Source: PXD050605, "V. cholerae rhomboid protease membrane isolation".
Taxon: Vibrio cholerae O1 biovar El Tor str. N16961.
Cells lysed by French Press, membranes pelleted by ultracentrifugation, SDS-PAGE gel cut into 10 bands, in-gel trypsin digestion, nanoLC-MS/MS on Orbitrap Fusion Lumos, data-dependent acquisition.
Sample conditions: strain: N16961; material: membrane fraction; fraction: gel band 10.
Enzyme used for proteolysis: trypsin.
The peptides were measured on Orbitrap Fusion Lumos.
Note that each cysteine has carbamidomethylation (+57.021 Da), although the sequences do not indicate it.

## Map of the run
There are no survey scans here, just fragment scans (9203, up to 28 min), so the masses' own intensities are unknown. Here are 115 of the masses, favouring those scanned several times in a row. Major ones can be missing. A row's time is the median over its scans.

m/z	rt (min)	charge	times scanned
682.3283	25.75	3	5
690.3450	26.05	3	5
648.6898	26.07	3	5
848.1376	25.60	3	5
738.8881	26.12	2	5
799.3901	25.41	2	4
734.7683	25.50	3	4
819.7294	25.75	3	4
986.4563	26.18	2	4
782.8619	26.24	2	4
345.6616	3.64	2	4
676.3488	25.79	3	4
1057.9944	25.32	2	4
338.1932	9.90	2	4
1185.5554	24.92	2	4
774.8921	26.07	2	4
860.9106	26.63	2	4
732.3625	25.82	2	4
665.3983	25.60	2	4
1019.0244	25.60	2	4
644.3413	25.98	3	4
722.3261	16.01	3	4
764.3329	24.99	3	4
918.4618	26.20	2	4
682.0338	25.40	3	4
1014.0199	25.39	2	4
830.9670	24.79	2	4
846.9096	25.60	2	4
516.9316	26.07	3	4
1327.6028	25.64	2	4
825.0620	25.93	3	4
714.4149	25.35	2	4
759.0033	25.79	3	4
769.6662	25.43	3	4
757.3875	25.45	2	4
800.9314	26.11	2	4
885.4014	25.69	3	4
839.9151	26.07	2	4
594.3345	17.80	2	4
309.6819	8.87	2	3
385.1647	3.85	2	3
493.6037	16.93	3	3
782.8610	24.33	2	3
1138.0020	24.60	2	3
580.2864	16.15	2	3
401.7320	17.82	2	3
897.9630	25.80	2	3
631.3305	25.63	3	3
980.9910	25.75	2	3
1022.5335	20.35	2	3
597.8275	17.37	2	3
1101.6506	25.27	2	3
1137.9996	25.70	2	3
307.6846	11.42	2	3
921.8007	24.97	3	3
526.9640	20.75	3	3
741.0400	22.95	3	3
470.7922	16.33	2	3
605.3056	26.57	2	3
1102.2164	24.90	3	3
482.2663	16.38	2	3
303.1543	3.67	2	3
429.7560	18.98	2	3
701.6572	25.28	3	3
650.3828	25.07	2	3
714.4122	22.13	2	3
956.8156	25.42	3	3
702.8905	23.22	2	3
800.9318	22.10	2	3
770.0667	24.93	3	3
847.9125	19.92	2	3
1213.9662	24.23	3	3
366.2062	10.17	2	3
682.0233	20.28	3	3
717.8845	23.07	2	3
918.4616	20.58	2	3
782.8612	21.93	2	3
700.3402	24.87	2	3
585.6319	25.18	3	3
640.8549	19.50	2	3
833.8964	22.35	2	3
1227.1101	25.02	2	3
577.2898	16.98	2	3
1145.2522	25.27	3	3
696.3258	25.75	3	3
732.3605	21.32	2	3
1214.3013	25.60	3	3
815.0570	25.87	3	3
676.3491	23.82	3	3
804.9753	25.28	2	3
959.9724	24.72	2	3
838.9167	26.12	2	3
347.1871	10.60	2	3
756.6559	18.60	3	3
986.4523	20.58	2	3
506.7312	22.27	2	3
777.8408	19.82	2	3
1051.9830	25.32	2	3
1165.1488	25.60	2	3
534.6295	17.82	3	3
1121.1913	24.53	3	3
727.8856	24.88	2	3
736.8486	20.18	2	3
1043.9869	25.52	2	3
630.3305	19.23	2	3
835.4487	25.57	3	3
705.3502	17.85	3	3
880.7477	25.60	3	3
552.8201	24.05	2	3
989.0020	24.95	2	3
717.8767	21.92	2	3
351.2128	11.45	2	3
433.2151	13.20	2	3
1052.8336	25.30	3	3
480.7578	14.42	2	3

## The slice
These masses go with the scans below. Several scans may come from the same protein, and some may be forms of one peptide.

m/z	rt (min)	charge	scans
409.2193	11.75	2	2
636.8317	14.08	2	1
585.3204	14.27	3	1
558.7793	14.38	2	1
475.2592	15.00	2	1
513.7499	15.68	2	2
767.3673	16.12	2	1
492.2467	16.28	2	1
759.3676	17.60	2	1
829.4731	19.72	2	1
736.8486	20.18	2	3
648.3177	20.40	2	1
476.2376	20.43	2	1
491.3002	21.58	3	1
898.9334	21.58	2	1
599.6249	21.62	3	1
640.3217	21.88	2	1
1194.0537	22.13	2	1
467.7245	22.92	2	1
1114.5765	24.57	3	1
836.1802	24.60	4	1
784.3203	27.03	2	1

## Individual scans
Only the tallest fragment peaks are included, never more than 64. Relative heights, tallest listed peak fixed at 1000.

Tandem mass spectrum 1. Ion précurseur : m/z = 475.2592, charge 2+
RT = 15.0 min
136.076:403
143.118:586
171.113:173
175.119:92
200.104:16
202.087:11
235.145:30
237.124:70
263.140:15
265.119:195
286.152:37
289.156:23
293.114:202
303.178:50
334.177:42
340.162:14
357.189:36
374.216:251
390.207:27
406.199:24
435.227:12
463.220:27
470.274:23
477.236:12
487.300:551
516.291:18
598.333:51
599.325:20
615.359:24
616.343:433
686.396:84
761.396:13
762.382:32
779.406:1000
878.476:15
What each peak is:
Y immonium	136.076
a2+	143.118
b2+	171.113
y1+	175.119
int(AQ)	200.104
int(VY-CO)	235.145
int(VY)	263.140
int(YE-CO)	265.119
y2-NH3+	286.152
int(YE)	293.114
y2+	303.178
b3+	334.177
y3-NH3+	357.189
y3+	374.216
y6++	390.207
int(YEI)	406.199
a4+	435.227
b4+	463.220
y4-NH3+	470.274
int(YEIA)	477.236
y4+	487.300
y5-H2O+	598.333
y5+	616.343
y6-H2O+	761.396
y6-NH3+	762.382
y6+	779.406
y7+	878.476
Interpretation: AVYEIAQR 99%

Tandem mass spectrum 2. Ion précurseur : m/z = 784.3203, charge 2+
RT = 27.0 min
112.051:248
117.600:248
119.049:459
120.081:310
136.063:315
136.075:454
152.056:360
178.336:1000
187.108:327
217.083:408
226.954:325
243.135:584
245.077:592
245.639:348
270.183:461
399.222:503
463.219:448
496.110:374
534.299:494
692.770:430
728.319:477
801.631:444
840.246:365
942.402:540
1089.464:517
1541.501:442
What each peak is:
F immonium	120.081
Y immonium	136.075
a2+	217.083
b2+	245.077
y7+	942.402
y8+	1089.464
Interpretation: DESFFDVYTECR 90%

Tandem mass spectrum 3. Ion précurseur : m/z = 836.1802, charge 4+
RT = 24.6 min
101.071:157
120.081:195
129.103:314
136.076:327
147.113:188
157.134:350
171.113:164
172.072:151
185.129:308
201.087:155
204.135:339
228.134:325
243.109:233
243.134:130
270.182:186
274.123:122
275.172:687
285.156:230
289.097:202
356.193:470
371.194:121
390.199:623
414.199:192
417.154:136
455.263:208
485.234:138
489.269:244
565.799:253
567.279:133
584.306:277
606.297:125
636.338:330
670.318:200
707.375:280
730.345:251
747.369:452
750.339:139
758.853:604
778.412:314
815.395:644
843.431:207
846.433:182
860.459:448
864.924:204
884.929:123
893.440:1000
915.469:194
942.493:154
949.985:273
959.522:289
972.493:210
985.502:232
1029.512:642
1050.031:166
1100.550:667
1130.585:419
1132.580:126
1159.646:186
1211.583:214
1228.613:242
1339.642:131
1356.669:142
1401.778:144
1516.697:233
What each peak is:
Q immonium	101.071
F immonium	120.081
y1-H2O+	129.103
Y immonium	136.076
y1+	147.113
int(AI-CO)	157.134
int(GL)	171.113
int(NG)	172.072
int(AI)	185.129
int(EA)	201.087
y2+	204.135
b2+	228.134
int(NQ)	243.109
int(LE)	243.134
int(IGV)	270.182
int(IC)	274.123
y3+	275.172
int(NGL)	285.156
int(CQ)	289.097
b3+	356.193
int(GLEA)	371.194
y4+	390.199
int(NGLE)	414.199
int(CQQ)	417.154
b4+	455.263
y5+	489.269
b5-NH3+	567.279
b5+	584.306
y13-NH3++	606.297
y6+	636.338
y14-NH3++	670.318
y7+	707.375
b6-NH3+	730.345
b6+	747.369
y15-NH3++	750.339
y15++	758.853
y8+	778.412
y16++	815.395
b7-NH3+	843.431
b7+	860.459
y17++	864.924
y18-NH3++	884.929
y18++	893.440
y9+	915.469
b8-NH3+	942.493
y19++	949.985
b8+	959.522
y10+	972.493
y20++	985.502
y11+	1029.512
y21++	1050.031
y12+	1100.550
b10+	1130.585
y13-NH3+	1211.583
y13+	1228.613
y14-NH3+	1339.642
y14+	1356.669
y15+	1516.697
Interpretation: INQVEYLVNGLEAIGVICQQAGGHAAFVDAGK 99%

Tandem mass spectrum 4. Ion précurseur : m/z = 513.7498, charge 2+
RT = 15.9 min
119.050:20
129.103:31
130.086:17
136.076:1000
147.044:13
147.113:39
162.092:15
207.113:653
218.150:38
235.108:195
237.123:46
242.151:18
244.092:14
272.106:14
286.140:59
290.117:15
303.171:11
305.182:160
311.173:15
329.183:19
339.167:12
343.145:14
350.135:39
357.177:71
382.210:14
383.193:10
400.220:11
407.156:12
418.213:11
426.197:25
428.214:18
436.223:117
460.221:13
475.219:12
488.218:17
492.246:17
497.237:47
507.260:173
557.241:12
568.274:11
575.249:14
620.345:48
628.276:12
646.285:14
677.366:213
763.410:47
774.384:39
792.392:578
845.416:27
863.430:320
What each peak is:
y1-H2O+	129.103
y1-NH3+	130.086
Y immonium	136.076
y1+	147.113
a2+	207.113
y2+	218.150
b2+	235.108
int(GLA)	242.151
int(ADG)	244.092
int(AMS-H2O)	272.106
int(DGL)	286.140
int(AMS)	290.117
y3+	305.182
b3+	350.135
int(ADGL)	357.177
b4+	407.156
y4-H2O+	418.213
y4+	436.223
y5+	507.260
y6+	620.345
y7+	677.366
y8-H2O+	774.384
y8+	792.392
y9-H2O+	845.416
y9+	863.430
Interpretation: YADGLAMSAK 99%

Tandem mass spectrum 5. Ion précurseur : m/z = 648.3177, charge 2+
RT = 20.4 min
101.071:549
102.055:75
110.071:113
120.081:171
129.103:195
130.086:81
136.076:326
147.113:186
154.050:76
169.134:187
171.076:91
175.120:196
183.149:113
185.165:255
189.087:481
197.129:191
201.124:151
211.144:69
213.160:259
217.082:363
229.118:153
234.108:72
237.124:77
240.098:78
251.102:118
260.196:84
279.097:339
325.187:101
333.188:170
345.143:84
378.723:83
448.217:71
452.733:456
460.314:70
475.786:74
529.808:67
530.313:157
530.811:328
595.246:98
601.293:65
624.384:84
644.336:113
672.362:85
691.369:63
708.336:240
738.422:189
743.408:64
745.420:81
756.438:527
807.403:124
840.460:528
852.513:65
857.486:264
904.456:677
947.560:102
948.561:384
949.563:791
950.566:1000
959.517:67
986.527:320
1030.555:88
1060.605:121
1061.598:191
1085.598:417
What each peak is:
Y immonium	136.076
y1+	175.120
a2+	251.102
b2+	279.097
y3+	333.188
y4+	448.217
y8++	452.733
y5+	595.246
y6-CH4SO+	644.336
y6+	708.336
y7-CH4SO+	743.408
y7+	807.403
y8-CH4SO+	840.460
y8+	904.456
Interpretation: YDIPVIM[Oxidation]DSAR 99%

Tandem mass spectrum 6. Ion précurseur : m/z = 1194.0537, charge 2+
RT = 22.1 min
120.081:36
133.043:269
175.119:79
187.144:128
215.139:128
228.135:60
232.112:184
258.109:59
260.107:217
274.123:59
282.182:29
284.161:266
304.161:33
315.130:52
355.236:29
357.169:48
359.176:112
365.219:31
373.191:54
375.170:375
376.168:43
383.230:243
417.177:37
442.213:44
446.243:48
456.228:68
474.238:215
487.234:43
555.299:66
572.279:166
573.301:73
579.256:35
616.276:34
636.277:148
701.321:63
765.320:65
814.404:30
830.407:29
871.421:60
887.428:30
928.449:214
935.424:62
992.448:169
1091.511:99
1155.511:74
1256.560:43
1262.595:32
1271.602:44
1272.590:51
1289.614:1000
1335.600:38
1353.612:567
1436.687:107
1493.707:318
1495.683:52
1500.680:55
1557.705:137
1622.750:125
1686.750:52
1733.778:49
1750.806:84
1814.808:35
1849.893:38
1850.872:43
What each peak is:
F immonium	120.081
C(cam) immonium	133.043
y1+	175.119
a2+	187.144
b2+	215.139
int(GGL)	228.135
y2+	304.161
int(QEG)	315.130
int(CVV)	359.176
int(LCV)	373.191
b3+	375.170
a4+	446.243
b4-H2O+	456.228
b4+	474.238
int(CVVQ)	487.234
b5-H2O+	555.299
y6-CH4SO+	572.279
b5+	573.301
y5+	579.256
y6+	636.277
y7-CH4SO+	701.321
y7+	765.320
y8-CH4SO+	814.404
b7+	830.407
y9-CH4SO+	871.421
b8+	887.428
y10-CH4SO+	928.449
y9+	935.424
y10+	992.448
y11-CH4SO+	1091.511
y11+	1155.511
y12+	1256.560
y13-CH4SO+	1289.614
y13-H2O+	1335.600
y13+	1353.612
y14-CH4SO+	1436.687
y15-CH4SO+	1493.707
y14+	1500.680
y15+	1557.705
y16-CH4SO+	1622.750
y16+	1686.750
y17-CH4SO+	1750.806
y17+	1814.808
Interpretation: TLCVVQEGFPTYGGLEGGAM[Oxidation]ER 99%

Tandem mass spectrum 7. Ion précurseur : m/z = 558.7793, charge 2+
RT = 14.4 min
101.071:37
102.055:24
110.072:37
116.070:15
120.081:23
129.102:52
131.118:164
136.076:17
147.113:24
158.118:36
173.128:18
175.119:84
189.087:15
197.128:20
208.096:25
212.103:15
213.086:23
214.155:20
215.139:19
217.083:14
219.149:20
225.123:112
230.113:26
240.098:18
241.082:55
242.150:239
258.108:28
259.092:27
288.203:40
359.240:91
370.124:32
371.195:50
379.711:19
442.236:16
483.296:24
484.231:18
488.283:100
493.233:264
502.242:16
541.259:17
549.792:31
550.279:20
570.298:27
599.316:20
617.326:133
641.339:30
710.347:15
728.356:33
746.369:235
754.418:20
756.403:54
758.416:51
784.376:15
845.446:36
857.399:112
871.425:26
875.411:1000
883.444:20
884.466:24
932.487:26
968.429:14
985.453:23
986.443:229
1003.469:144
What each peak is:
Q immonium	101.071
E immonium	102.055
y1+	175.119
a2+	214.155
b2-NH3+	225.123
int(QE-CO)	230.113
int(QE-H2O)	240.098
int(EE-H2O)	241.082
b2+	242.150
int(QE)	258.108
int(EE)	259.092
y2+	288.203
y3+	359.240
b3+	371.195
y4+	488.283
y8-H2O++	493.233
y8++	502.242
y5-H2O+	599.316
y5+	617.326
y6-H2O+	728.356
y6+	746.369
y7-H2O+	857.399
y7+	875.411
y8-H2O+	985.453
y8-NH3+	986.443
y8+	1003.469
Interpretation: IQEEEEALR 99%

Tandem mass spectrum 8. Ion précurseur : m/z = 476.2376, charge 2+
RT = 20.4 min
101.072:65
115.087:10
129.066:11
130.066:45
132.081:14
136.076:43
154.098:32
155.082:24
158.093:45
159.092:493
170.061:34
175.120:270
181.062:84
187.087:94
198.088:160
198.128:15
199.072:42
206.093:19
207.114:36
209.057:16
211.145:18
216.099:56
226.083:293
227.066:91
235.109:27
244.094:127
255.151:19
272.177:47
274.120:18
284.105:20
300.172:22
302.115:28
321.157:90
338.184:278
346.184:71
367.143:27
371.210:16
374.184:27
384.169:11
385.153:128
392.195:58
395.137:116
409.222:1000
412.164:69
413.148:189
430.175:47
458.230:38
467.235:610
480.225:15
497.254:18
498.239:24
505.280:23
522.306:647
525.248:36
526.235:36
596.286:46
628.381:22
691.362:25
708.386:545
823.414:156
What each peak is:
a1+	101.072
Y immonium	136.076
y1-NH3+	158.093
W immonium	159.092
y1+	175.120
int(AY-CO)	207.114
a2+	216.099
b2-H2O+	226.083
b2-NH3+	227.066
int(AY)	235.109
b2+	244.094
int(WL-CO)	272.177
int(DW-CO)	274.120
int(WL)	300.172
int(DW)	302.115
y2-NH3+	321.157
y2+	338.184
y5-NH3++	346.184
int(WLA)	371.210
y3-NH3+	392.195
y3+	409.222
b3-H2O+	412.164
b3-NH3+	413.148
b3+	430.175
prec-H2O++	467.235
y4-NH3+	505.280
y4+	522.306
b4-H2O+	525.248
b4-NH3+	526.235
b5-H2O+	596.286
y5-NH3+	691.362
y5+	708.386
y6+	823.414
Interpretation: QDWLAYR 99%

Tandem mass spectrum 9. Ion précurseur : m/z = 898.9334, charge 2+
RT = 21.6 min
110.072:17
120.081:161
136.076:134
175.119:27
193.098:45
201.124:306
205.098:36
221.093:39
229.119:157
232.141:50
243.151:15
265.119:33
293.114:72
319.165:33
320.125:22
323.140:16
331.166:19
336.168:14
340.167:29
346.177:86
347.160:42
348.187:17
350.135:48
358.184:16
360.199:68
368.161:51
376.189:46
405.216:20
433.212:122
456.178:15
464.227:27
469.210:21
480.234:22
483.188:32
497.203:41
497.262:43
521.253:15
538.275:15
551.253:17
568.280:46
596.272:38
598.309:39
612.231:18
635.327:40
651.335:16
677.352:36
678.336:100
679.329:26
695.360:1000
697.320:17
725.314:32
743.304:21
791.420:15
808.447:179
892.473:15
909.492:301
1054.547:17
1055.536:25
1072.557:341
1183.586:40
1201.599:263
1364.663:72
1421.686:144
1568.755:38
What each peak is:
H immonium	110.072
F immonium	120.081
Y immonium	136.076
y1+	175.119
int(GY-CO)	193.098
a2+	201.124
int(FG)	205.098
int(GY)	221.093
b2+	229.119
y2+	232.141
int(YT)	265.119
int(YE)	293.114
int(PTH)	336.168
int(GYE)	350.135
y3+	360.199
int(FGY)	368.161
b3+	376.189
a4+	405.216
b4+	433.212
int(YEY)	456.178
int(PTHQ)	464.227
y4-NH3+	480.234
int(FGYE)	497.203
y4+	497.262
a5+	568.280
b5+	596.272
y5+	598.309
y6-H2O+	677.352
y6-NH3+	678.336
y6+	695.360
a6+	697.320
b6+	725.314
y7-NH3+	791.420
y7+	808.447
y8-NH3+	892.473
y8+	909.492
y9-H2O+	1054.547
y9-NH3+	1055.536
y9+	1072.557
y10-H2O+	1183.586
y10+	1201.599
y11+	1364.663
y12+	1421.686
y13+	1568.755
Interpretation: DIFGYEYTIPTHQGR 99%

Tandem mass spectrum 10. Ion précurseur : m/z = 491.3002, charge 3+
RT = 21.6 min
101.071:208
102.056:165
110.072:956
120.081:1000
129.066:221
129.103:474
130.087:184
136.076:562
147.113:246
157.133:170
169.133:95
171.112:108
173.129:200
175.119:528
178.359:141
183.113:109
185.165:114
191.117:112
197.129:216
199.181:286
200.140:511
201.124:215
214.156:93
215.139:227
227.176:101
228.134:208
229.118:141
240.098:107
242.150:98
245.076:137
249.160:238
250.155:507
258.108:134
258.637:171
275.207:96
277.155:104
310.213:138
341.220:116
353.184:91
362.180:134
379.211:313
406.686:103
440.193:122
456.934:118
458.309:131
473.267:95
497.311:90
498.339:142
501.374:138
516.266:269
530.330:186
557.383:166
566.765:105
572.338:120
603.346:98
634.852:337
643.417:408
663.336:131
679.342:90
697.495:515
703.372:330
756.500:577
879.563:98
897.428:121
What each peak is:
a2+	101.071
E immonium	102.056
b2+	129.066
y1-H2O+	129.103
y1-NH3+	130.087
Y immonium	136.076
y1+	147.113
b3-H2O+	240.098
b3+	258.108
y2+	275.207
y4+	501.374
y6+	697.495
Interpretation: GAEQIYIPVLIKK 99%

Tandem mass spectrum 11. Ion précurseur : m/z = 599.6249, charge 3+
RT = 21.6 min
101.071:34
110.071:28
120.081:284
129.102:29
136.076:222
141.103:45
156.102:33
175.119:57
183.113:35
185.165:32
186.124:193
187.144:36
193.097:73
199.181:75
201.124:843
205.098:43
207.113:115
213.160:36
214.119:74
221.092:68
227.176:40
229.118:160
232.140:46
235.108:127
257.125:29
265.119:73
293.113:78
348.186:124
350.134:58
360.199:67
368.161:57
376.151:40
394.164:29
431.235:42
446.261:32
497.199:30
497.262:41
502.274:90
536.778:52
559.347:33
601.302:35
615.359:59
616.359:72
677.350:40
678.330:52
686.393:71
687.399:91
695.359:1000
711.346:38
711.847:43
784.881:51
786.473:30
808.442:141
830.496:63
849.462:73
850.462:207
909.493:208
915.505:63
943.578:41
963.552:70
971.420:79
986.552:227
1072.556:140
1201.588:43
Same neutral mass as scan 9, in a different charge state and at about the same time. The peaks in common include scan 9's y2+, y3+, y4+, y6+, y7+, y8+, y9+ and y10+.
What each peak is:
Q immonium	101.071
H immonium	110.071
F immonium	120.081
Y immonium	136.076
y1+	175.119
int(GY-CO)	193.097
a2+	201.124
int(FG)	205.098
int(GY)	221.092
b2+	229.118
y2+	232.140
int(YT)	265.119
int(YE)	293.113
y6++	348.186
int(GYE)	350.134
y3+	360.199
int(FGY)	368.161
int(EYT-H2O)	376.151
int(EYT)	394.164
y4+	497.262
y9++	536.778
y10++	601.302
y6-H2O+	677.350
y6-NH3+	678.330
y6+	695.359
y12++	711.346
y12++ iso1	711.847
y13++	784.881
y7+	808.442
y8+	909.493
b8-H2O+	971.420
y9+	1072.556
y10+	1201.588
Interpretation: DIFGYEYTIPTHQGR 99%
Probable co-eluting peptide: SFIYALAAQGR [z=2] - b2+ 235.108, y4+ 431.235, y5+ 502.274, y6+ 615.359, y7+ 686.393, y8+ 849.462

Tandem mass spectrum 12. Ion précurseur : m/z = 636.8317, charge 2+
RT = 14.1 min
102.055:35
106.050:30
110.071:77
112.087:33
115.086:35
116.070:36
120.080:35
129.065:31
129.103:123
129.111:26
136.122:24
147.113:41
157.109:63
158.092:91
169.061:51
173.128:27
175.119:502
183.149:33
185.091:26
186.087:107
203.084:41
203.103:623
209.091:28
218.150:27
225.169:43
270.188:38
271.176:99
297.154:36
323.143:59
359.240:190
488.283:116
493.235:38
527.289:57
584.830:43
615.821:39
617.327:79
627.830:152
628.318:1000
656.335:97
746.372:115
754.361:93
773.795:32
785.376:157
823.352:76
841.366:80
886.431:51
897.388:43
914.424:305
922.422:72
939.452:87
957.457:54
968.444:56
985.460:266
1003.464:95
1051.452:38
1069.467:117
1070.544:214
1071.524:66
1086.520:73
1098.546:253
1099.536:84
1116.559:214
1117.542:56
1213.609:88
Compared with scan 7, this peptide measures about 156.10 Da heavier. The peaks in common include that scan's y1+, y3+, y4+, y5+, y6+ and y8+. Moved by the same mass: scan 7's b3+ to 527.289 (b4+ here).
What each peak is:
E immonium	102.055
R-NH3 immonium	112.087
a1+	129.111
y1-H2O+	157.109
y1-NH3+	158.092
y1+	175.119
b2+	270.188
y2-NH3+	271.176
y3+	359.240
y4+	488.283
b8++	493.235
b4+	527.289
y5+	617.327
prec-H2O++	627.830
prec-NH3++	628.318
b5+	656.335
y6+	746.372
b6+	785.376
a7+	886.431
b7-NH3+	897.388
b7+	914.424
b8-NH3+	968.444
b8+	985.460
y8+	1003.464
a9+	1070.544
b9+	1098.546
y9-NH3+	1099.536
y9+	1116.559
Interpretation: RIQEEEEALR 99%

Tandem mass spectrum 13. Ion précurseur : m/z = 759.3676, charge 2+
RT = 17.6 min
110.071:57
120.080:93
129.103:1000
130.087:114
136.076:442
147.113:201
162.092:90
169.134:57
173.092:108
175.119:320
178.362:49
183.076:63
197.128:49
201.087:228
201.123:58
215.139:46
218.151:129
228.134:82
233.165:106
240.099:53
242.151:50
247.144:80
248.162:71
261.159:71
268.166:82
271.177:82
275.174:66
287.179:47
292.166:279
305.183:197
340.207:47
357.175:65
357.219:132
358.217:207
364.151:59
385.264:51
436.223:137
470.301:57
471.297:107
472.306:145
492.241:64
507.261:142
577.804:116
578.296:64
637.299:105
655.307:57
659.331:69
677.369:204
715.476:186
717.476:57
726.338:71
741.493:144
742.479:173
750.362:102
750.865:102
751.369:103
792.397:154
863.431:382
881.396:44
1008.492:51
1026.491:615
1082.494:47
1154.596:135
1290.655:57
Relative to scan 4, the neutral mass is about 491.24 Da heavier. Recurring here: scan 4's y1+, y2+, y3+, y4+, y5+, y7+, y8+ and y9+. Moved by the same mass: scan 4's b2+ to 726.338 (b6+ here).
What each peak is:
y1-H2O+	129.103
y1-NH3+	130.087
Y immonium	136.076
y1+	147.113
a2+	173.092
b2-H2O+	183.076
b2+	201.087
y2-NH3+	201.123
y2+	218.151
int(GLA)	242.151
int(YK)	292.166
y3+	305.183
int(ADGL)	357.175
b3+	364.151
y4+	436.223
b4+	492.241
y5+	507.261
y11++	577.804
b5-H2O+	637.299
b5+	655.307
y12++	659.331
y7+	677.369
b6+	726.338
prec-H2O++	750.362
prec-NH3++	750.865
prec-NH3++ iso1	751.369
y8+	792.397
y9+	863.431
y10-H2O+	1008.492
y10+	1026.491
y11+	1154.596
Interpretation: EAYKYADGLAMSAK 99%

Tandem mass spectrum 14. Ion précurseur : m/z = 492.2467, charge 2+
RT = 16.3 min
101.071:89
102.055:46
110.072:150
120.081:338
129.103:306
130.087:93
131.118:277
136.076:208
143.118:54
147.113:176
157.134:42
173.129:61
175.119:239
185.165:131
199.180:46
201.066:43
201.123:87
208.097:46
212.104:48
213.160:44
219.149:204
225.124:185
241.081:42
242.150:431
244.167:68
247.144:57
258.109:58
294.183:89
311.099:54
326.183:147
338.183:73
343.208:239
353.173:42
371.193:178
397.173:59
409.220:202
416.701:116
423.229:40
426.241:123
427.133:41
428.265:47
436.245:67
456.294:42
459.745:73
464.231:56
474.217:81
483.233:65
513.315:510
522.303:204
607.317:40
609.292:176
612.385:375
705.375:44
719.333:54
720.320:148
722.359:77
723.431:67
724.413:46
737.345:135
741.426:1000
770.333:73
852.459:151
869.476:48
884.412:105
What each peak is:
Q immonium	101.071
E immonium	102.055
F immonium	120.081
y1-H2O+	129.103
y1-NH3+	130.087
y1+	147.113
a2+	219.149
b2+	247.144
y2+	294.183
y3+	423.229
prec-H2O++	483.233
y5+	609.292
y6-H2O+	719.333
y6-NH3+	720.320
y6+	737.345
y7+	884.412
Interpretation: VFQGEEFK 99%
Probable co-eluting peptide: LQEVGLPAR [z=2] - y1+ 175.119, b2+ 242.150, y3+ 343.208, b3+ 371.193, y4+ 456.294, y5+ 513.315, y6+ 612.385, y7+ 741.426

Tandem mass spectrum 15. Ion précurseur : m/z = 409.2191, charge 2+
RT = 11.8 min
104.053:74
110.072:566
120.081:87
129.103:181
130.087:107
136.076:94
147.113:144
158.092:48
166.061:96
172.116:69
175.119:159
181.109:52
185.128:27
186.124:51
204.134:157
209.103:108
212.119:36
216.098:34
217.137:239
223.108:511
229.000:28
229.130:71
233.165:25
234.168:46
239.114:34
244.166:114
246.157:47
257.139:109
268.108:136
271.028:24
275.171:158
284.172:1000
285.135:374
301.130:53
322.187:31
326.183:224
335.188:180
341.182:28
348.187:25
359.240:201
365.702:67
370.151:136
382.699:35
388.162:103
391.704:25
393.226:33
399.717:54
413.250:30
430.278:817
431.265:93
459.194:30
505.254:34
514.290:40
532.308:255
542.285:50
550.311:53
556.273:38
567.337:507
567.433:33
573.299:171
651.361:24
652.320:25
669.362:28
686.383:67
What each peak is:
H immonium	110.072
Y immonium	136.076
y1-NH3+	158.092
y1+	175.119
int(HA-CO)	181.109
int(AL)	185.128
int(HA)	209.103
a2+	223.108
y2-NH3+	229.130
y2+	246.157
y5++	284.172
int(YH)	301.130
int(HAL)	322.187
y3+	359.240
y6++	365.702
b3-H2O+	370.151
b3+	388.162
int(HALA)	393.226
y4-NH3+	413.250
y4+	430.278
b4+	459.194
y5-NH3+	550.311
y5+	567.337
Interpretation: SYHALAR 98%

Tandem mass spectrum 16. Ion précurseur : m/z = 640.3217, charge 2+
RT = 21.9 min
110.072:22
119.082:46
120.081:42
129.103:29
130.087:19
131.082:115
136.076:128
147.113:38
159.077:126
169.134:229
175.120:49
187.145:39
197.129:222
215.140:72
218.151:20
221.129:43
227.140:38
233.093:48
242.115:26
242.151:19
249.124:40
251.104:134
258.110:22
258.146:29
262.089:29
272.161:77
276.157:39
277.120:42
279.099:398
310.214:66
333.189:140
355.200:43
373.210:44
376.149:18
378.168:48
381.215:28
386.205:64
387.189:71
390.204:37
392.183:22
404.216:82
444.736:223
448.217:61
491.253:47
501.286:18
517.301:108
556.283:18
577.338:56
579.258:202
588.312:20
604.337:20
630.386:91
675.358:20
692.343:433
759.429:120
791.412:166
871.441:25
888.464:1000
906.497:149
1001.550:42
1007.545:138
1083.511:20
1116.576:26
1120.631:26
Against scan 5, this peptide measures about 15.99 Da lighter. Recurring here: scan 5's b2+, y1+, y3+ and y4+. Shifted by that mass, divided by the ion's charge: that scan's y5+ to 579.258, y6+ to 692.343, y7+ to 791.412, y8+ to 888.464, y8++ to 444.736.
What each peak is:
Y immonium	136.076
int(PV-CO)	169.134
y1+	175.120
int(PV)	197.129
a2+	251.104
b2+	279.099
int(IPV)	310.214
y3+	333.189
b3+	392.183
y8++	444.736
y4+	448.217
int(PVIMD)	556.283
y5+	579.258
b5+	588.312
y6+	692.343
y7+	791.412
y8-NH3+	871.441
y8+	888.464
y9+	1001.550
y10+	1116.576
Interpretation: YDIPVIMDSAR 99%
Probable co-eluting peptide: SALTFEIIQEK [z=2] - y1+ 147.113, b2+ 159.077, b3+ 272.161, y2+ 276.157, b4+ 373.210, y3+ 404.216, y4+ 517.301, y5+ 630.386, y6+ 759.429, y7+ 906.497, y8+ 1007.545, y9+ 1120.631

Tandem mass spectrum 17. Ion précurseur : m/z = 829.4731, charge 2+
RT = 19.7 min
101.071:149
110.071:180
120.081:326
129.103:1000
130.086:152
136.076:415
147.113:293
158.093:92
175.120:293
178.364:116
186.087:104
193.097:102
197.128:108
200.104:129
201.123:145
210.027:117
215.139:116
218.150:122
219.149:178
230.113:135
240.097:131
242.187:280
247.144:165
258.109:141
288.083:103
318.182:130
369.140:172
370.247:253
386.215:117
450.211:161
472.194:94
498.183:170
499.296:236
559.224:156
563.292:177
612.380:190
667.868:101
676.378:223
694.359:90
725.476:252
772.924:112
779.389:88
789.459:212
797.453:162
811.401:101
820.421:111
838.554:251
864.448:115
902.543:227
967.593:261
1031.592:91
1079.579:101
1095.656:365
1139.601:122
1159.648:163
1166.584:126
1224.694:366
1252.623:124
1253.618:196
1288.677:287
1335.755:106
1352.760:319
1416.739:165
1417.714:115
What each peak is:
Q immonium	101.071
y1-NH3+	158.093
y1+	175.120
b2+	242.187
b3+	370.247
y3-CH4SO+	386.215
y3+	450.211
b4+	499.296
y4+	563.292
y5-CH4SO+	612.380
y5+	676.378
y12++	772.924
y6+	789.459
y7-CH4SO+	838.554
y7+	902.543
y8-CH4SO+	967.593
y8+	1031.592
b9+	1095.656
y9+	1159.648
y10-CH4SO+	1224.694
y10+	1288.677
y11+	1416.739
Interpretation: LKQEQELLIIQM[Oxidation]R 99%

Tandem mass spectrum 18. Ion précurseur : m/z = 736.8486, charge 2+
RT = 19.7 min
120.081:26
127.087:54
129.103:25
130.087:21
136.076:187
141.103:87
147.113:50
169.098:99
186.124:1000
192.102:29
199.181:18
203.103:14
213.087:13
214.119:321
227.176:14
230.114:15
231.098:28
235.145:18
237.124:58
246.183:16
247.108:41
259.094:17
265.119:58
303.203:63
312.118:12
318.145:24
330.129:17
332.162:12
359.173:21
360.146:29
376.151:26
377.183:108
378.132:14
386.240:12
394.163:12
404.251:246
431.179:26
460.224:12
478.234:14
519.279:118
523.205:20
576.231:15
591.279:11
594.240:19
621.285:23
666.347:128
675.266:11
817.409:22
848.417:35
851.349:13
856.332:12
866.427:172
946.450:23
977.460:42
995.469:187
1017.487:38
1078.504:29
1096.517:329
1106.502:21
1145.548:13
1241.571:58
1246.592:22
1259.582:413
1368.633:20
What each peak is:
F immonium	120.081
y1-H2O+	129.103
y1-NH3+	130.087
Y immonium	136.076
y1+	147.113
a2+	186.124
int(TE-CO)	203.103
int(TE-H2O)	213.087
b2+	214.119
int(TE)	231.098
int(YT-CO)	237.124
y2+	246.183
int(YT-H2O)	247.108
int(EE)	259.094
int(YT)	265.119
y3+	303.203
int(EEA-H2O)	312.118
int(EEA)	330.129
b3-H2O+	359.173
int(YTE-H2O)	376.151
b3+	377.183
y4-H2O+	386.240
int(YTE)	394.163
y4+	404.251
int(TEEA)	431.179
b4-H2O+	460.224
b4+	478.234
y5+	519.279
int(YTEE)	523.205
y11-H2O++	621.285
y6+	666.347
y8-H2O+	848.417
y8+	866.427
y9-H2O+	977.460
y9+	995.469
y10-H2O+	1078.504
y10+	1096.517
y11-H2O+	1241.571
y11+	1259.582
Interpretation: NVYTEEAFDTGVK 99%
Probable co-eluting peptide: ILTQAEAEIEAER [z=2] - b2+ 227.176, y7+ 817.409, y8+ 946.450, y9+ 1017.487, y10+ 1145.548, y11+ 1246.592

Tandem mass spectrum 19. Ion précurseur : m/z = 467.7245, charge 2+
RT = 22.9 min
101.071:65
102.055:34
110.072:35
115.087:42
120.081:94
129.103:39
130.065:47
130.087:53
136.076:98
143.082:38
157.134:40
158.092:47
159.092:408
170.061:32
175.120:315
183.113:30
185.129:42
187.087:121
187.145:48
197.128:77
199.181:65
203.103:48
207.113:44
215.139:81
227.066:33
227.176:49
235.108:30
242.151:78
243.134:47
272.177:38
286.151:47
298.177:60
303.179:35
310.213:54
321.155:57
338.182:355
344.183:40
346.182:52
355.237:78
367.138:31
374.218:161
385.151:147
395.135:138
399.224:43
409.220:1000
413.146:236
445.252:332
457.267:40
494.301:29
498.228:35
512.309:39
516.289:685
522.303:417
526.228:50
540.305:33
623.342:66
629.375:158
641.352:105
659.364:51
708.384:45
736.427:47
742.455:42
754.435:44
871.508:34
Against scan 8, this peptide measures about 17.03 Da lighter. The peaks in common include that scan's y1+, y2+, y3+, y4+ and y5+. Moved by the same mass: scan 8's b2+ to 227.066, b3+ to 413.146.
What each peak is:
Q immonium	101.071
Y immonium	136.076
int(LA-CO)	157.134
y1-NH3+	158.092
W immonium	159.092
y1+	175.120
int(LA)	185.129
int(AY-CO)	207.113
b2+	227.066
int(AY)	235.108
y2-NH3+	321.155
y2+	338.182
y5-NH3++	346.182
a3+	385.151
b3-H2O+	395.135
y3+	409.220
b3+	413.146
y4+	522.303
b4+	526.228
y5+	708.384
Interpretation: [Gln->pyro-Glu]-QDWLAYR 99%

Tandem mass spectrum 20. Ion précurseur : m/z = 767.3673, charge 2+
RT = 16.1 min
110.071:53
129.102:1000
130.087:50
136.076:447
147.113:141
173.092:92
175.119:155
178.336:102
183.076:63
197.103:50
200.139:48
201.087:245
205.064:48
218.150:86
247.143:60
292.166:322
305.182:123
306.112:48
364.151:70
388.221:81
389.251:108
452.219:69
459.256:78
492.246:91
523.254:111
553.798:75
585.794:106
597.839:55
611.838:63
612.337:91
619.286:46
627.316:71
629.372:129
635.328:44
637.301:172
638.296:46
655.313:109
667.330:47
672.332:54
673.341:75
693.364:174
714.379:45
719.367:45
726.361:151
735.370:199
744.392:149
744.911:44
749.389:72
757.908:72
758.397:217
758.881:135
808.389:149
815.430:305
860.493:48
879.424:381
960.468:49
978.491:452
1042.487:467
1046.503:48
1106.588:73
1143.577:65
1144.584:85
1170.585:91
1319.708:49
Against scan 13, this peptide measures about 16.00 Da heavier. Shared peaks include that scan's b2+, b3+, b4+, b5+, y1+, y2+ and y3+. Moved by the same mass: that scan's y4+ to 452.219, y5+ to 523.254, y7+ to 693.364, y8+ to 808.389, y9+ to 879.424.
What each peak is:
y1-H2O+	129.102
y1-NH3+	130.087
Y immonium	136.076
y1+	147.113
a2+	173.092
b2-H2O+	183.076
y2-H2O+	200.139
b2+	201.087
y2+	218.150
y3+	305.182
int(AM[Oxidation]S)	306.112
b3+	364.151
y4-CH4SO+	388.221
y4+	452.219
y5-CH4SO+	459.256
b4+	492.246
y5+	523.254
y11-CH4SO++	553.798
y11++	585.794
a5+	627.316
y12-CH4SO++	635.328
b5-H2O+	637.301
b5+	655.313
y12++	667.330
y7+	693.364
prec-CH4SO++	735.370
y8-CH4SO+	744.392
y8+	808.389
y9-CH4SO+	815.430
y9+	879.424
y10-CH4SO+	978.491
y10+	1042.487
y11-CH4SO+	1106.588
y11+	1170.585
Interpretation: EAYKYADGLAM[Oxidation]SAK 99%

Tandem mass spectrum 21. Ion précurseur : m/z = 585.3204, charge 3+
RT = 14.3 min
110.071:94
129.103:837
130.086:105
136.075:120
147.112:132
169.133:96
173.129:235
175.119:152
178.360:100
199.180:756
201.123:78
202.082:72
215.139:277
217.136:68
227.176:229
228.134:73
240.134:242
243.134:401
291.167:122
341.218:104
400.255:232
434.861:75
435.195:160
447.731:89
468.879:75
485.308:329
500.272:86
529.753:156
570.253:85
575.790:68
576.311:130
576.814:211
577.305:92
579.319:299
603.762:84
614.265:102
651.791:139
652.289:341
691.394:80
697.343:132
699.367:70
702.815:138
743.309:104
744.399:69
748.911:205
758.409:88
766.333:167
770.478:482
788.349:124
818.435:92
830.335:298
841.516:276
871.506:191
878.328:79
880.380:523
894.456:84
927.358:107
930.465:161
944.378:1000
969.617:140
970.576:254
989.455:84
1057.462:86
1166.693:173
What each peak is:
y1-H2O+	129.103
y1-NH3+	130.086
y1+	147.112
b2-H2O+	240.134
y3+	291.167
b5-H2O+	570.253
prec-H2O+++	579.319
y13++	691.394
y14++	748.911
y7+	758.409
y8+	871.506
y9+	970.576
y11+	1166.693
Interpretation: EKDSQPVVLVRPDGSK 99%
Probable co-eluting peptide: LINSEEYM[Oxidation]R [z=2] - y1+ 175.119, b2+ 227.176, b3+ 341.218, y4+ 614.265, y5+ 743.309, y6+ 830.335, y7+ 944.378, y8+ 1057.462

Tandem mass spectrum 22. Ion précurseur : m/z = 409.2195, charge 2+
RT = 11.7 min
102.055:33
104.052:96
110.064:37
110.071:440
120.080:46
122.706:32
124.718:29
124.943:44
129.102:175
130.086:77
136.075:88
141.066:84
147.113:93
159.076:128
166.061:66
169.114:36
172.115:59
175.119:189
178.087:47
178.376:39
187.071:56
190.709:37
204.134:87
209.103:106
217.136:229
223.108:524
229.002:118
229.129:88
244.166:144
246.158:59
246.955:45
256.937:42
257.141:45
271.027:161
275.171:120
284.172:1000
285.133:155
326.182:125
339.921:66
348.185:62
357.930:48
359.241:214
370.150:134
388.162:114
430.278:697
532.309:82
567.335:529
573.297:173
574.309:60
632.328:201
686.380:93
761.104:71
Same precursor as scan 15 and at about the same time. The peaks in common include scan 15's b3+, y1+, y2+, y3+, y4+, y5+ and y5++.
What each peak is:
H immonium	110.071
Y immonium	136.075
y1+	175.119
int(HA)	209.103
a2+	223.108
y2-NH3+	229.129
y2+	246.158
y5++	284.172
y3+	359.241
b3-H2O+	370.150
b3+	388.162
y4+	430.278
y5+	567.335
Interpretation: SYHALAR 85% / none of these 15%

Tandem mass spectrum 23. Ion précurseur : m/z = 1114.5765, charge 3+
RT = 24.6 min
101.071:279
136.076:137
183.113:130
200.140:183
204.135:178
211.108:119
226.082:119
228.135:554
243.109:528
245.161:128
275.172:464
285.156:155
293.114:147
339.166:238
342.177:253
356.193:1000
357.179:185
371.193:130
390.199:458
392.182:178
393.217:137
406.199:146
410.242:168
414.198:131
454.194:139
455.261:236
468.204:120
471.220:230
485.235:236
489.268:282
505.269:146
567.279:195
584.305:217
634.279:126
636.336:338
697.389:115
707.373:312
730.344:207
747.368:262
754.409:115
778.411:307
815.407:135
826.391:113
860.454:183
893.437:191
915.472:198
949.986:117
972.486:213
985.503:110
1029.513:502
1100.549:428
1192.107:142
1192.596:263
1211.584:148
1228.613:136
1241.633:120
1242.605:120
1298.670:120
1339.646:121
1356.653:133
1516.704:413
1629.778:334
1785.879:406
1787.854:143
Same neutral mass as scan 3, at another charge and at about the same time. Shared peaks include scan 3's y10+, y11+, y12+, y13+, y15+, y18++, y19++ and y20++.
What each peak is:
Q immonium	101.071
Y immonium	136.076
a2+	200.140
y2+	204.135
b2-NH3+	211.108
b2+	228.135
int(NQ)	243.109
y3+	275.172
int(NGL)	285.156
int(EY)	293.114
b3-NH3+	339.166
int(NQV)	342.177
b3+	356.193
int(QVE)	357.179
int(GLEA)	371.193
y4+	390.199
int(VEY)	392.182
int(EYL)	406.199
int(NGLE)	414.198
b4+	455.261
int(NQVE)	471.220
y5+	489.268
int(VEYL)	505.269
b5-NH3+	567.279
b5+	584.305
y6+	636.336
y7+	707.373
b6-NH3+	730.344
b6+	747.368
y8+	778.411
b7+	860.454
y18++	893.437
y9+	915.472
y19++	949.986
y10+	972.486
y20++	985.503
y11+	1029.513
y12+	1100.549
y24++	1192.107
y13-NH3+	1211.584
y13+	1228.613
y25++	1241.633
y14-NH3+	1339.646
y15+	1516.704
y16+	1629.778
y18+	1785.879
Interpretation: INQVEYLVNGLEAIGVICQQAGGHAAFVDAGK 90%

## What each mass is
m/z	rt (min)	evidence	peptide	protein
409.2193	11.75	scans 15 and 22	SYHALAR	tnaA
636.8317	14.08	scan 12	RIQEEEEALR	TIGR03503 family protein (Q9KPY0)
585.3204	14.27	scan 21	EKDSQPVVLVRPDGSK	TIGR03503 family protein (Q9KPY0)
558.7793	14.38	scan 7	IQEEEEALR	TIGR03503 family protein (Q9KPY0)
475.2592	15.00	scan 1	AVYEIAQR	tnaA
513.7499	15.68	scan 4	YADGLAMSAK	tnaA
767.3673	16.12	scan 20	EAYKYADGLAM[Oxidation]SAK	tnaA
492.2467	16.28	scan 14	VFQGEEFK	TIGR03503 family protein (Q9KPY0)
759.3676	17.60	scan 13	EAYKYADGLAMSAK	tnaA
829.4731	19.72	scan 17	LKQEQELLIIQM[Oxidation]R	TIGR03503 family protein (Q9KPY0)
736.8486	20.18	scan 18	NVYTEEAFDTGVK	tnaA
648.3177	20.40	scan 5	YDIPVIM[Oxidation]DSAR	tnaA
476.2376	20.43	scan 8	QDWLAYR	tnaA
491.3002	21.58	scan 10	GAEQIYIPVLIKK	tnaA
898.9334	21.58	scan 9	DIFGYEYTIPTHQGR	tnaA
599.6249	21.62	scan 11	DIFGYEYTIPTHQGR	tnaA
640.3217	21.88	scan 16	YDIPVIMDSAR	tnaA
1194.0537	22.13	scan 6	TLCVVQEGFPTYGGLEGGAM[Oxidation]ER	tnaA
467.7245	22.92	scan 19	[Gln->pyro-Glu]-QDWLAYR	tnaA
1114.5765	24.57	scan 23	INQVEYLVNGLEAIGVICQQAGGHAAFVDAGK	tnaA
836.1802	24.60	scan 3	INQVEYLVNGLEAIGVICQQAGGHAAFVDAGK	tnaA
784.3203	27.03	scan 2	DESFFDVYTECR	tnaA

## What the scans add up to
- Scans 1, 2, 3, 4, 5, 6, 8, 9, 10, 11, 13, 15, 16, 18, 19, 20, 22 and 23: 12 peptides of Tryptophanase (tnaA, Q9KN05). These scans cover residues 79-85, 89-116, 152-164, 212-230, 256-269, 284-317 and 328-366 of its 472 residues.
- Scans 7, 12, 14, 17 and 21: 5 peptides of TIGR03503 family protein (VC_2232, Q9KPY0). These scans cover residues 48-63, 123-130 and 345-367 of its 419 residues.